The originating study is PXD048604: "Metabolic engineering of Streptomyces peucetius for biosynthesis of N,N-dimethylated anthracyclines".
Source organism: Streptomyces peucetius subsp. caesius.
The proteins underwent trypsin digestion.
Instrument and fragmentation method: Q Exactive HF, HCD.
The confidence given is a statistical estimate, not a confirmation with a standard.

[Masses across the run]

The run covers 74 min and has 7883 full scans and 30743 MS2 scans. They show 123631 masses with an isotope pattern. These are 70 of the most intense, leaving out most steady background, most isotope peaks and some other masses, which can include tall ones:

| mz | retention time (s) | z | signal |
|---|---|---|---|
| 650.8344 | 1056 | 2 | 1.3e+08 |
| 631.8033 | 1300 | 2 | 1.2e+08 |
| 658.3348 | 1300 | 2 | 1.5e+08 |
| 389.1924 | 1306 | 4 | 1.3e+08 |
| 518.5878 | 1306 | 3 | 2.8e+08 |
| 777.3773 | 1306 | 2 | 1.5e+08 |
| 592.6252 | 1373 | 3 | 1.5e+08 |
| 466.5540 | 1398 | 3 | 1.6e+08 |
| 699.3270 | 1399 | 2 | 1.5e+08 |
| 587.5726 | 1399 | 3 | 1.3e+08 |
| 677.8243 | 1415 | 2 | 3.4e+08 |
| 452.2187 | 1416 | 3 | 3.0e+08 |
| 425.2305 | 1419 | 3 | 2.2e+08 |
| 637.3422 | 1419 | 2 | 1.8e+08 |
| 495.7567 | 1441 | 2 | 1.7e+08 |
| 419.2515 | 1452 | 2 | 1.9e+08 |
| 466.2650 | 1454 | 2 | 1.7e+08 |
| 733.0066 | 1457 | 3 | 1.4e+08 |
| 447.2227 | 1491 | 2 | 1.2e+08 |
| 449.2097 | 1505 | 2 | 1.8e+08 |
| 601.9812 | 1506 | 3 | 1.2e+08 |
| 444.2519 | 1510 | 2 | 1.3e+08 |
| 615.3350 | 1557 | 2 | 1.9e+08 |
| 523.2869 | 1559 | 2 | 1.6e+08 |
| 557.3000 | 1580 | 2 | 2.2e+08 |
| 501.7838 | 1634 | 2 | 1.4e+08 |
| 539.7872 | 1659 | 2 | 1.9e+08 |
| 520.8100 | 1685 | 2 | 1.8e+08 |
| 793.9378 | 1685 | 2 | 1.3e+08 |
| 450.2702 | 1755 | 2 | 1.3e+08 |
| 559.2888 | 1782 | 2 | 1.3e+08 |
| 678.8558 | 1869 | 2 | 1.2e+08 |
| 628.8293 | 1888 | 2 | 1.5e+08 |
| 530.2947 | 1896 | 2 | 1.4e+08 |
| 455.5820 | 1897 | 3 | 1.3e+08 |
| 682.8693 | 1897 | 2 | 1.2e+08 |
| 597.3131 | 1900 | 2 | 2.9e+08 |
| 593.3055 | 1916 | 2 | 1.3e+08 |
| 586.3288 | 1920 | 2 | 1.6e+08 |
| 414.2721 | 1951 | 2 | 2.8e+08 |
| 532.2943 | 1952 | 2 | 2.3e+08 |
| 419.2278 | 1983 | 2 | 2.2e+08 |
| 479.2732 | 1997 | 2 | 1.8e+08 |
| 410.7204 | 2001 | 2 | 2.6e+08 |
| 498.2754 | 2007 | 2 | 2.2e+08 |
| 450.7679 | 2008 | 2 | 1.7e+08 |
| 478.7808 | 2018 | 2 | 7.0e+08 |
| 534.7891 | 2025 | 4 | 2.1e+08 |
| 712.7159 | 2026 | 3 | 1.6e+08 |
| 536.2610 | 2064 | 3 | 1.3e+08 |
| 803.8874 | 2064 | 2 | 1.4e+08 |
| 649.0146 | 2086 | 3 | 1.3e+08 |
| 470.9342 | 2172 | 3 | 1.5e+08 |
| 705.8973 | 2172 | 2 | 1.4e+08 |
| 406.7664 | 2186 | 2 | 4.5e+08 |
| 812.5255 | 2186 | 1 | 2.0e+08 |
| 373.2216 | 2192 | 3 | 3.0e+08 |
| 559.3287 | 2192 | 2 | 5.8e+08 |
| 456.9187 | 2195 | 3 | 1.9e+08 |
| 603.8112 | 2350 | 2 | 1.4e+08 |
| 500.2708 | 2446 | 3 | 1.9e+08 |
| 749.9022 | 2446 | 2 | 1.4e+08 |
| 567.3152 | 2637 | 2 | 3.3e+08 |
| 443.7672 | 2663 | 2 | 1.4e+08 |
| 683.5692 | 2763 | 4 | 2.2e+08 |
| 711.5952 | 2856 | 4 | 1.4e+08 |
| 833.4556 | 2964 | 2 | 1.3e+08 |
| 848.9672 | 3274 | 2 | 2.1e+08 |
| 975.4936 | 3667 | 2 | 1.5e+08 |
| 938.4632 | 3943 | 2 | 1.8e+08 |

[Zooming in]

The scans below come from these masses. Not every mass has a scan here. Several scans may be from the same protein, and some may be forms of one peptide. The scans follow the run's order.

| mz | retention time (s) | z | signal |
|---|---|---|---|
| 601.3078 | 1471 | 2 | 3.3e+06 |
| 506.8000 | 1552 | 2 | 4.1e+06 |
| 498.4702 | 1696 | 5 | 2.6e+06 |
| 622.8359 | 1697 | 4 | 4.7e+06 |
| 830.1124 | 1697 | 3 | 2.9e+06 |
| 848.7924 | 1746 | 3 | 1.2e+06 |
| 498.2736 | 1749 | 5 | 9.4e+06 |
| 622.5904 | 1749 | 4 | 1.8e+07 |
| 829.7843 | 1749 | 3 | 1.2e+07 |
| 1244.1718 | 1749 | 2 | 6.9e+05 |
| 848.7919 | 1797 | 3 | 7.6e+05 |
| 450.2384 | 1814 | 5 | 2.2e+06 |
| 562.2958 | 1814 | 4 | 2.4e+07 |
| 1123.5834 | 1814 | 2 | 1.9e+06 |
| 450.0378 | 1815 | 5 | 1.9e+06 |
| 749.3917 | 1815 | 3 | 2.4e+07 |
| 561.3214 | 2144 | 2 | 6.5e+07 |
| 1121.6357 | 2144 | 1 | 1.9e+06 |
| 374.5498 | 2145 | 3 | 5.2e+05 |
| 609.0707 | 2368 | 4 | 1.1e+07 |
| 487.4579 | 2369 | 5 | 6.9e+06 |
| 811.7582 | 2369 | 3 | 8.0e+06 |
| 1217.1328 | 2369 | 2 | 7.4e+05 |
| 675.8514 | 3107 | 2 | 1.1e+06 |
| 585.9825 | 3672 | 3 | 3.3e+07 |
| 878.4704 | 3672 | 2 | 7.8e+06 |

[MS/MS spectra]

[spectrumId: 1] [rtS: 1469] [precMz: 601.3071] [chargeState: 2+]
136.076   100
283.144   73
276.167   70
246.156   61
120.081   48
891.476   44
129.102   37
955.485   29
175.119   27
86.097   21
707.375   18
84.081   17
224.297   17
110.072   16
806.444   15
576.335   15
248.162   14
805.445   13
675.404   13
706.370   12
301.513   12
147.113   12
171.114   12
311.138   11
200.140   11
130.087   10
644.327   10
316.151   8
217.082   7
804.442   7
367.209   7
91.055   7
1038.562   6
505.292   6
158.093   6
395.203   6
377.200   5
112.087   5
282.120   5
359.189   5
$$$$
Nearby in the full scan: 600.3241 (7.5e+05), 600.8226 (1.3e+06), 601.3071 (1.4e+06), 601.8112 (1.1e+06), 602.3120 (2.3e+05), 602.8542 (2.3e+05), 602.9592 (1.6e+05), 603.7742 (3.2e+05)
First choice: YFSEVAKETK (good)
Peak labels:
84.081  immonium K-17
120.081  immonium F
129.102  y1-18
130.087  y1-17
136.076  immonium Y
147.113  y1
171.114  int(VA)
200.140  int(AK)
217.082  int(SE)
248.162  y2
283.144  a2
311.138  b2
316.151  int(SEV)
359.189  y3-18
377.200  y3
505.292  y4
576.335  y5
675.404  y6
804.442  y7
891.476  y8
1038.562  y9

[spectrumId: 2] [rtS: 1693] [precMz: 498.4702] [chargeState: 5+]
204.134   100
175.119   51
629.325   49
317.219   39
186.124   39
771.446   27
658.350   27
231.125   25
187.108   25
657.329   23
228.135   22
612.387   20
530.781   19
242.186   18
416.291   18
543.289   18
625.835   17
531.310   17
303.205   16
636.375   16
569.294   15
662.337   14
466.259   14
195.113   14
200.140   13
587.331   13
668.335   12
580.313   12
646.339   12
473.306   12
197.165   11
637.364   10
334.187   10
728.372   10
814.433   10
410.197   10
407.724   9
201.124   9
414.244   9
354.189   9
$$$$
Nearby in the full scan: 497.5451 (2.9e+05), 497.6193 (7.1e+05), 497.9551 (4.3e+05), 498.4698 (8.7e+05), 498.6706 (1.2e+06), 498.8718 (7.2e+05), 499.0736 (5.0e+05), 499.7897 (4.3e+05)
First choice: LKHSGASLHEVIKQGQEN(+0.98)DVIGK (good)
Protein: Integration host factor (OGH68_06040, A0ABY6I266)
Peak labels:
186.124  y2-18
187.108  y2-17
201.124  int(SL)
204.134  y2
242.186  b2
317.219  y3
354.189  b10^3
416.291  y4
466.259  b9^2
530.781  b10^2
531.310  y5
580.313  b11^2
646.339  y6

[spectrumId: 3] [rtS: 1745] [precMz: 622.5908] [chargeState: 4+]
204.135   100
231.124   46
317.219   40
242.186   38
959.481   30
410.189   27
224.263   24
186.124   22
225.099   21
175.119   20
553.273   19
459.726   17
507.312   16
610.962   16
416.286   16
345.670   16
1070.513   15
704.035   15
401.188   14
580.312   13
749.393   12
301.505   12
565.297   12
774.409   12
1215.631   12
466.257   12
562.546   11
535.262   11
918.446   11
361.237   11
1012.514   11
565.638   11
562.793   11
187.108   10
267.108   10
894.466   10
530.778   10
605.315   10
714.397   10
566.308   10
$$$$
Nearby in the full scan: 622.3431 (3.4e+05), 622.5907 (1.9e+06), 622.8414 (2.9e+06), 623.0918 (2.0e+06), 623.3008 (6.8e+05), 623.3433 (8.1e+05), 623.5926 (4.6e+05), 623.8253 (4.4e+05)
Against scan 2, this peptide measures about 0.98 Da lighter. Recurring here: scan 2's b2, b9^2, b10^2, b11^2, y2, y3 and y4.
First choice: LKHSGASLHEVIKQGQENDVIGK (firm)
Protein: Integration host factor (OGH68_06040, A0ABY6I266)
Peak labels:
186.124  y2-18
187.108  y2-17
204.135  y2
225.099  int(HS)
242.186  b2
267.108  int(HE)
317.219  y3
361.237  b3-18
416.286  y4
466.257  b9^2
530.778  b10^2
535.262  y10-18^2
565.297  y15^3
580.312  b11^2
714.397  y13^2
749.393  y21^3
774.409  y7
959.481  y9
1070.513  y10-17
1215.631  y11

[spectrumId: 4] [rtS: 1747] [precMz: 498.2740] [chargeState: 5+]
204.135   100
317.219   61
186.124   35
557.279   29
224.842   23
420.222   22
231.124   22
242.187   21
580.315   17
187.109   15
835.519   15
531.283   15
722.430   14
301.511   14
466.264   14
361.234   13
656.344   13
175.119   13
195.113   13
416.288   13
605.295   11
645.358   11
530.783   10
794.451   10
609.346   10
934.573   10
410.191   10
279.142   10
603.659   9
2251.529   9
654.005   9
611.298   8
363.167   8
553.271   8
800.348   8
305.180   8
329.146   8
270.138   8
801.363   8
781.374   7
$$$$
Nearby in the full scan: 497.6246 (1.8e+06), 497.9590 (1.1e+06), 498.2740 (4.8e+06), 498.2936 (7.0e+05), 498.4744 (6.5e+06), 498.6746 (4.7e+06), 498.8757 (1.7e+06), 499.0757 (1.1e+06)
Same neutral mass as scan 3, in a different charge state and at about the same time. Shared peaks include scan 3's b2, b9^2, b10^2, b11^2, y2, y3 and y4.
First choice: LKHSGASLHEVIKQGQENDVIGK (good)
Protein: Integration host factor (OGH68_06040, A0ABY6I266)
Peak labels:
186.124  y2-18
187.109  y2-17
204.135  y2
242.187  b2
317.219  y3
329.146  int(NDV)
361.234  b3-18
416.288  y4
466.264  b9^2
530.783  b10^2
580.315  b11^2
645.358  y6
656.344  y12-17^2
794.451  b8
Likely interfering peptide: AVRPGQLLVHTSGR [z=3] - y1 175.119, y4 420.222, y5 557.279, b6 609.346, b7 722.430, b8 835.519

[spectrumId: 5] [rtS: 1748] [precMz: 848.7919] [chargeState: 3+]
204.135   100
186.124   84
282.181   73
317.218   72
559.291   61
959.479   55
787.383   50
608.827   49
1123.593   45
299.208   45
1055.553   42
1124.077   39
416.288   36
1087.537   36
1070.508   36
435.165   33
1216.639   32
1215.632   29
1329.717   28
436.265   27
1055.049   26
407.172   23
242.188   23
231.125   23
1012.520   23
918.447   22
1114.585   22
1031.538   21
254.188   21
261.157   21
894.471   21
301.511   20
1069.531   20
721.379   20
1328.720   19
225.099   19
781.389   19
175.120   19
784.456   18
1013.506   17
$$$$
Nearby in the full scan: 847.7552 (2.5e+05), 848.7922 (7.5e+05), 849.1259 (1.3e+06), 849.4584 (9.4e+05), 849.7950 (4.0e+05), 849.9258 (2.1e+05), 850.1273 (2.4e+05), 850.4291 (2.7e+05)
First choice: (+57.02)-LKHSGASLHEVIKQGQENDVIGK (speculative); or LK(+57.02)HSGASLHEVIKQGQENDVIGK (speculative)
The site of the modification is ambiguous.
Protein: Integration host factor (OGH68_06040, A0ABY6I266), if the peptide is right
Peak labels, taking the likeliest candidate:
186.124  y2-18
204.135  y2
225.099  int(HS)
242.188  int(IK)
282.181  b2-17
299.208  b2
317.218  y3
416.288  y4
436.265  b3
559.291  b10^2
608.827  b11^2
959.479  y9
1055.049  y20^2
1055.553  y20^2 isotope
1069.531  y10-18
1070.508  y10-17
1087.537  y10
1114.585  b20^2
1123.593  y21^2
1215.632  y11
1216.639  b11
1328.720  y12
1329.717  b12

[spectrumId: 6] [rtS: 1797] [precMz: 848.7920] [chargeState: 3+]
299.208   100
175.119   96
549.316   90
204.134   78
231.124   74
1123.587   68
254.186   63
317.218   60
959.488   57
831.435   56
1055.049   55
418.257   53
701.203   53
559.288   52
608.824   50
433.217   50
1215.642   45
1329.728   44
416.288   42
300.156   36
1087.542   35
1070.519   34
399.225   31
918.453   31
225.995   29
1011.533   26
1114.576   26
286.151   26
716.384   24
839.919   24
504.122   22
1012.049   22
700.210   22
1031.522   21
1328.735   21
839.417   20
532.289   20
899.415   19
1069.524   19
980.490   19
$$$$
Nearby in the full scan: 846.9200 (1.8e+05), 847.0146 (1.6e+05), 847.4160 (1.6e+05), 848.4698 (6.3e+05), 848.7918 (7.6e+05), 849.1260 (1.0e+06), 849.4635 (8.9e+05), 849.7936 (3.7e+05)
Relative to scan 3, this peptide measures about 57.02 Da heavier. Shared peaks include scan 3's y2, y3, y4, y9 and y11. Shifted by that mass, divided by the ion's charge: that scan's b2 to 299.208, b10^2 to 559.288, b11^2 to 608.824.
First choice: LK(+57.02)HSGASLHEVIKQGQENDVIGK (tentative); or (+57.02)-LKHSGASLHEVIKQGQENDVIGK (speculative); or LKH(+57.02)SGASLHEVIKQGQENDVIGK (speculative)
The site of the modification is ambiguous.
Protein: Integration host factor (OGH68_06040, A0ABY6I266), if the peptide is right
Peak labels, taking the likeliest candidate:
204.134  y2
299.208  b2
317.218  y3
416.288  y4
418.257  b3-18
559.288  b10^2
608.824  b11^2
959.488  y9
1011.533  y19^2
1055.049  y20^2
1069.524  y10-18
1070.519  y10-17
1087.542  y10
1114.576  b20^2
1123.587  y21^2
1215.642  y11
1328.735  y12
1329.728  b12

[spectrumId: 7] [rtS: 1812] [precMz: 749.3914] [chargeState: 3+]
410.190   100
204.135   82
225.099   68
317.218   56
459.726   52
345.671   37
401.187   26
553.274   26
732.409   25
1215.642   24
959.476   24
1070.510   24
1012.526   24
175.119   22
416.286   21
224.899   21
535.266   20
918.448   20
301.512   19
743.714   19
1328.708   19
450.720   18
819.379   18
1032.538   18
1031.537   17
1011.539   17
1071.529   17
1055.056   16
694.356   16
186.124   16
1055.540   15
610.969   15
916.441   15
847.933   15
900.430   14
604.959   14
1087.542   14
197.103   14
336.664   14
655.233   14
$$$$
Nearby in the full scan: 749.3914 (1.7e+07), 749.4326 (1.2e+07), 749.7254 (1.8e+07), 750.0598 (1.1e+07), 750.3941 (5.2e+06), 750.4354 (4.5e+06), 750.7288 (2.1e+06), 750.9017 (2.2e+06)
Compared with scan 4, the neutral mass is about 241.18 Da lighter. Recurring here: that scan's y2, y3 and y4. Shifted by that mass, divided by the ion's charge: scan 4's b8 to 553.274 (b6 here), b9^2 to 345.671 (b7^2 here), b10^2 to 410.190 (b8^2 here), b11^2 to 459.726 (b9^2 here).
First choice: HSGASLHEVIKQGQENDVIGK (firm)
Protein: Integration host factor (OGH68_06040, A0ABY6I266)
Peak labels:
186.124  y2-18
197.103  a2
204.135  y2
225.099  b2
317.218  y3
336.664  b7-18^2
345.671  b7^2
401.187  b8-18^2
410.190  b8^2
416.286  y4
450.720  b9-18^2
459.726  b9^2
535.266  b6-18
553.274  b6
743.714  parent-17^3
819.379  b8
900.430  b9-18
918.448  b9
959.476  y9
1011.539  y19^2
1031.537  b10
1032.538  b10 isotope
1055.056  y20^2
1070.510  y10-17
1087.542  y10
1215.642  y11
1328.708  y12

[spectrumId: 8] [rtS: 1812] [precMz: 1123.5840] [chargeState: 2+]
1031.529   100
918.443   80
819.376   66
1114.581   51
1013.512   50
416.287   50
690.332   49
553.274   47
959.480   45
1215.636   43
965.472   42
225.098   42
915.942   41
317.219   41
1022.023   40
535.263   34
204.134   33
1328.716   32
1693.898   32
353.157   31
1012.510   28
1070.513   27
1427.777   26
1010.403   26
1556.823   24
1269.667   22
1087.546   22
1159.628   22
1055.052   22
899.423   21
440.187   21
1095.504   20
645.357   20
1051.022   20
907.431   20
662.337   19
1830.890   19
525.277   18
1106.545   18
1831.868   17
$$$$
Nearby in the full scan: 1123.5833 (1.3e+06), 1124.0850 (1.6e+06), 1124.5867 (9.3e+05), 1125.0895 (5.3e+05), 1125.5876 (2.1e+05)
Same neutral mass as scan 7, in a different charge state and at about the same time. The peaks in common include that scan's y2, y3, y4, y9, y10, y11, y12 and y20^2.
First choice: HSGASLHEVIKQGQENDVIGK (firm)
Protein: Integration host factor (OGH68_06040, A0ABY6I266)
Peak labels:
204.134  y2
225.098  b2
317.219  y3
353.157  b4
416.287  y4
440.187  b5
525.277  a6
535.263  b6-18
553.274  b6
645.357  y6
662.337  a7
690.332  b7
819.376  b8
907.431  b17-17^2
915.942  b17^2
918.443  b9
959.480  y9
965.472  b18^2
1013.512  b10-18
1022.023  b19^2
1031.529  b10
1055.052  y20^2
1070.513  y10-17
1087.546  y10
1114.581  parent-18^2
1159.628  b11
1215.636  y11
1269.667  b12-18
1328.716  y12
1427.777  y13
1556.823  y14
1693.898  y15
1830.890  b17

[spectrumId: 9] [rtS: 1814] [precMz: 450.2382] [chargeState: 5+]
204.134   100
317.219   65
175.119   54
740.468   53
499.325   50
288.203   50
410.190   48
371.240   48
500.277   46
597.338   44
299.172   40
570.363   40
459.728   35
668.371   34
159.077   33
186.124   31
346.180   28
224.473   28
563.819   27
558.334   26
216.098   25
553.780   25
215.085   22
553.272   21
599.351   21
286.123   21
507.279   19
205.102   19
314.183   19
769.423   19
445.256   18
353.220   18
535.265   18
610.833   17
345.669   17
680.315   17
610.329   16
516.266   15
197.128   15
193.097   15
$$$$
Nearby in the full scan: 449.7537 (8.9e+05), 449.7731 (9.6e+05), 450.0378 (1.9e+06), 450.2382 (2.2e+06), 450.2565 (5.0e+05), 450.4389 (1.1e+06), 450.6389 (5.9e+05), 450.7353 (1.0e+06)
First choice: HSGASLHEVIKQGQENDVIGK via the M+1 peak (good)
Protein: Integration host factor (OGH68_06040, A0ABY6I266)
Peak labels:
186.124  y2-18
204.134  y2
216.098  int(SGA)
314.183  int(KQG)
317.219  y3
345.669  b7^2
410.190  b8^2
459.728  b9^2
516.266  b10^2
535.265  b6-18
553.272  b6

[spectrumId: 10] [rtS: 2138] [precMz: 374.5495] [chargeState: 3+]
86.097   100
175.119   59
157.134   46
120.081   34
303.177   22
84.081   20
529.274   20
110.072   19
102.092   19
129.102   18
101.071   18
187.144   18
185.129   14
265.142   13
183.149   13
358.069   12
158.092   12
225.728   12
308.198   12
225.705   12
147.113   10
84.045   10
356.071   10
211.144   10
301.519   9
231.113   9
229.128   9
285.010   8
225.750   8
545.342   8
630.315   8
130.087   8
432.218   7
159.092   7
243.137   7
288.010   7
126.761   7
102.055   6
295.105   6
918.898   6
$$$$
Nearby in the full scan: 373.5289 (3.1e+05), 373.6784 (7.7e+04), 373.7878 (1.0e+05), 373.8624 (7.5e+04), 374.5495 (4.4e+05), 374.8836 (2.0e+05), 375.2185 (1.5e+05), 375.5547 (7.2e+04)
First choice: ALPPLTPEQR (firm)
Protein: Integration host factor (OGH68_06040, A0ABY6I266)
Peak labels:
84.045  immonium E-18
86.097  immonium L/I
101.071  immonium Q
102.055  immonium E
157.134  a2
158.092  y1-17
175.119  y1
183.149  int(LP-28)
185.129  b2
211.144  int(LP)
265.142  y4^2
303.177  y2
308.198  int(LPP)
432.218  y3
529.274  y4
630.315  y5

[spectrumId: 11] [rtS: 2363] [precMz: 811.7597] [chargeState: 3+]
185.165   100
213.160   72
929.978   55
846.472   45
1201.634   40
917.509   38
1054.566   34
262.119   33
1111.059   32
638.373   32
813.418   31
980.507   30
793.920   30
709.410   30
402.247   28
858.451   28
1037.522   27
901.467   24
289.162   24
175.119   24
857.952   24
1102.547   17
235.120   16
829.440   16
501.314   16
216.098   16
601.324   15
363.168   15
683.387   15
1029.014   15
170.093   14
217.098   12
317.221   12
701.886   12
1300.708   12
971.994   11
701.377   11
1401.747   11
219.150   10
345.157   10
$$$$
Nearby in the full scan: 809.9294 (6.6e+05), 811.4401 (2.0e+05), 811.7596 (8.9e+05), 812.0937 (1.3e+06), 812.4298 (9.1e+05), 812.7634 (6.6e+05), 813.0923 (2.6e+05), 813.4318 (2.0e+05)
First choice: IVFNTGSGAGQTVFHAHAHVLGGR (firm)
Peak labels:
175.119  y1
185.165  a2
213.160  b2
216.098  int(NT)
262.119  int(FN)
289.162  y3
345.157  int(FNT-18)
363.168  int(FNT)
402.247  y4
501.314  y5
601.324  y11^2
638.373  y6
701.377  y13^2
709.410  y7
793.920  y15^2
829.440  y16^2
846.472  y8
857.952  y17^2
858.451  y17^2 isotope
901.467  y18^2
917.509  y9
929.978  y19^2
971.994  y20-17^2
980.507  y20^2
1029.014  y21-17^2
1037.522  y21^2
1054.566  y10
1102.547  y22-17^2
1111.059  y22^2
1201.634  y11
1300.708  y12
1401.747  y13

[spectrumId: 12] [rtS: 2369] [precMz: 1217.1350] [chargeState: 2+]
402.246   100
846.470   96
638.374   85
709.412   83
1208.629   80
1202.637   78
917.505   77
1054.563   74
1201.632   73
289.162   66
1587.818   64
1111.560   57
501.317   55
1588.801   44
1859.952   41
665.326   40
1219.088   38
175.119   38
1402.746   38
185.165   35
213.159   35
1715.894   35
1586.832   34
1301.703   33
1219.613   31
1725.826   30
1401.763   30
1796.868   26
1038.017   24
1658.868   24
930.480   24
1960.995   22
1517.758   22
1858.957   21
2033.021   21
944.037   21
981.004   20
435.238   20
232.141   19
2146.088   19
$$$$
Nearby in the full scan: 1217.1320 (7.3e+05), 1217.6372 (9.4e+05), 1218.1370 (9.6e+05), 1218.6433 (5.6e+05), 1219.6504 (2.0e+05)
Same neutral mass as scan 11, in a different charge state and at about the same time. Recurring here: that scan's y5, y6, y7, y8, y9, y10, y11 and y13.
First choice: IVFNTGSGAGQTVFHAHAHVLGGR (firm)
Peak labels:
175.119  y1
185.165  a2
213.159  b2
232.141  y2
289.162  y3
402.246  y4
501.317  y5
638.374  y6
709.412  y7
846.470  y8
917.505  y9
1054.563  y10
1201.632  y11
1202.637  y11 isotope
1208.629  parent-17^2
1401.763  y13
1586.832  y15
1587.818  b16
1858.957  y19
1859.952  y19 isotope

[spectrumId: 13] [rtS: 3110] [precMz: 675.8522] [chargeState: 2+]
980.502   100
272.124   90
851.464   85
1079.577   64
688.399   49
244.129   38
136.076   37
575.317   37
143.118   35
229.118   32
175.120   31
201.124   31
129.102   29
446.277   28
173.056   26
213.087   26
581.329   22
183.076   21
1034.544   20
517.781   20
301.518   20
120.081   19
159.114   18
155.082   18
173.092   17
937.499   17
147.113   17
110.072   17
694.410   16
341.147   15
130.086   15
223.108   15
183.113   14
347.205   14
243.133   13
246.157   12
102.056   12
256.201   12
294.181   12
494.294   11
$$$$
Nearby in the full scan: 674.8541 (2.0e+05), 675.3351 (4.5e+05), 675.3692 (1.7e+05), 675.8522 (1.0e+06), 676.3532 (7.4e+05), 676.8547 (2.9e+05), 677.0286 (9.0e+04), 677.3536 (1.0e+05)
First choice: DGVVEYLEVTAR (firm)
Peak labels:
102.056  immonium E
136.076  immonium Y
155.082  int(TA-18)
173.056  b2
173.092  int(TA)
175.120  y1
183.113  int(VT-18)
201.124  int(VT)
229.118  int(VE)
243.133  int(LE)
244.129  a3
246.157  y2
272.124  b3
347.205  y3
446.277  y4
575.317  y5
688.399  y6
851.464  y7
980.502  y8
1079.577  y9

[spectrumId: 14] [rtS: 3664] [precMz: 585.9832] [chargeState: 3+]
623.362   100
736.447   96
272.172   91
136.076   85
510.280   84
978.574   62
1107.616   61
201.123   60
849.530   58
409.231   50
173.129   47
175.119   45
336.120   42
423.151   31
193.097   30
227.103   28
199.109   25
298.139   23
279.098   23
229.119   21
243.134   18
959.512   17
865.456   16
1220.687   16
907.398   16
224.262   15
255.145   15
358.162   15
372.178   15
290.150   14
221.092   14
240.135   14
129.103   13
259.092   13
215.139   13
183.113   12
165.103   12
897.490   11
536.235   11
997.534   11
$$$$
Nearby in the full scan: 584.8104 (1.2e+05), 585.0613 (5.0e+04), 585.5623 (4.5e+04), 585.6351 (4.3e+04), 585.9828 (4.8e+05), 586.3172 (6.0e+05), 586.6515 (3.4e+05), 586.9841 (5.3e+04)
First choice: ISGYDLEELLLTHPR (firm)
Peak labels:
136.076  immonium Y
173.129  a2
175.119  y1
183.113  b2-18
193.097  int(GY-28)
201.123  b2
215.139  int(LT)
221.092  int(GY)
229.119  int(DL)
240.135  b3-18
243.134  int(LE)
255.145  y2-17
259.092  int(EE)
272.172  y2
279.098  int(YD)
336.120  int(GYD)
358.162  int(DLE)
372.178  int(LEE)
409.231  y3
423.151  int(SGYD)
510.280  y4
536.235  b5
623.362  y5
736.447  y6
849.530  y7
907.398  b8
978.574  y8
1107.616  y9

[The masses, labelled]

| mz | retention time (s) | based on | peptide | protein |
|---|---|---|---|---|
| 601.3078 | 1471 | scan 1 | YFSEVAKETK | - |
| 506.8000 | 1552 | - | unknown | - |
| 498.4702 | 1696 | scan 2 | LKHSGASLHEVIKQGQEN(+0.98)DVIGK | Integration host factor (A0ABY6I266) |
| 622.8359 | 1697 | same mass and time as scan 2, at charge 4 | LKHSGASLHEVIKQGQEN(+0.98)DVIGK | Integration host factor (A0ABY6I266) |
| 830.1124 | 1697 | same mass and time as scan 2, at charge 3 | LKHSGASLHEVIKQGQEN(+0.98)DVIGK | Integration host factor (A0ABY6I266) |
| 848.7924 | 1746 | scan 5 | (+57.02)-LKHSGASLHEVIKQGQENDVIGK (only a guess) | Integration host factor (A0ABY6I266), if the peptide is right |
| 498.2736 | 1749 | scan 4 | LKHSGASLHEVIKQGQENDVIGK | Integration host factor (A0ABY6I266) |
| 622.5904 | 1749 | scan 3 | LKHSGASLHEVIKQGQENDVIGK | Integration host factor (A0ABY6I266) |
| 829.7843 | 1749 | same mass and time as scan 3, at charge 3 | LKHSGASLHEVIKQGQENDVIGK | Integration host factor (A0ABY6I266) |
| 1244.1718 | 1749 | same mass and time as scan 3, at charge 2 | LKHSGASLHEVIKQGQENDVIGK | Integration host factor (A0ABY6I266) |
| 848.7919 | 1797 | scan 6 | LK(+57.02)HSGASLHEVIKQGQENDVIGK (uncertain) | Integration host factor (A0ABY6I266), if the peptide is right |
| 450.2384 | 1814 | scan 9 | HSGASLHEVIKQGQENDVIGK via the M+1 peak | Integration host factor (A0ABY6I266) |
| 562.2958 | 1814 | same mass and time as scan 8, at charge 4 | HSGASLHEVIKQGQENDVIGK | Integration host factor (A0ABY6I266) |
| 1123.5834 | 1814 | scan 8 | HSGASLHEVIKQGQENDVIGK | Integration host factor (A0ABY6I266) |
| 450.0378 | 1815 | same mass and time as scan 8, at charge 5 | HSGASLHEVIKQGQENDVIGK | Integration host factor (A0ABY6I266) |
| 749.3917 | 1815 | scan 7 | HSGASLHEVIKQGQENDVIGK | Integration host factor (A0ABY6I266) |
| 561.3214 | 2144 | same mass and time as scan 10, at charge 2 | ALPPLTPEQR | Integration host factor (A0ABY6I266) |
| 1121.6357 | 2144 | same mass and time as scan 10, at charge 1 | ALPPLTPEQR | Integration host factor (A0ABY6I266) |
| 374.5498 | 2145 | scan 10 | ALPPLTPEQR | Integration host factor (A0ABY6I266) |
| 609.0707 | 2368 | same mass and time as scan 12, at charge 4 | IVFNTGSGAGQTVFHAHAHVLGGR | - |
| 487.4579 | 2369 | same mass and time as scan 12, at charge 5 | IVFNTGSGAGQTVFHAHAHVLGGR | - |
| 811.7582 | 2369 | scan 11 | IVFNTGSGAGQTVFHAHAHVLGGR | - |
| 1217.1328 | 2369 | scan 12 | IVFNTGSGAGQTVFHAHAHVLGGR | - |
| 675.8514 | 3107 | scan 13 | DGVVEYLEVTAR | - |
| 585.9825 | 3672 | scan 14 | ISGYDLEELLLTHPR | - |
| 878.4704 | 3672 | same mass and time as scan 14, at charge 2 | ISGYDLEELLLTHPR | - |

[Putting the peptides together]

- Scans 2, 3, 4, 7, 8, 9 and 10: 3 peptides of Integration host factor (OGH68_06040, A0ABY6I266). These scans cover residues 2-11 and 32-54 of its 107 residues. Scans 5 and 6 may belong here too.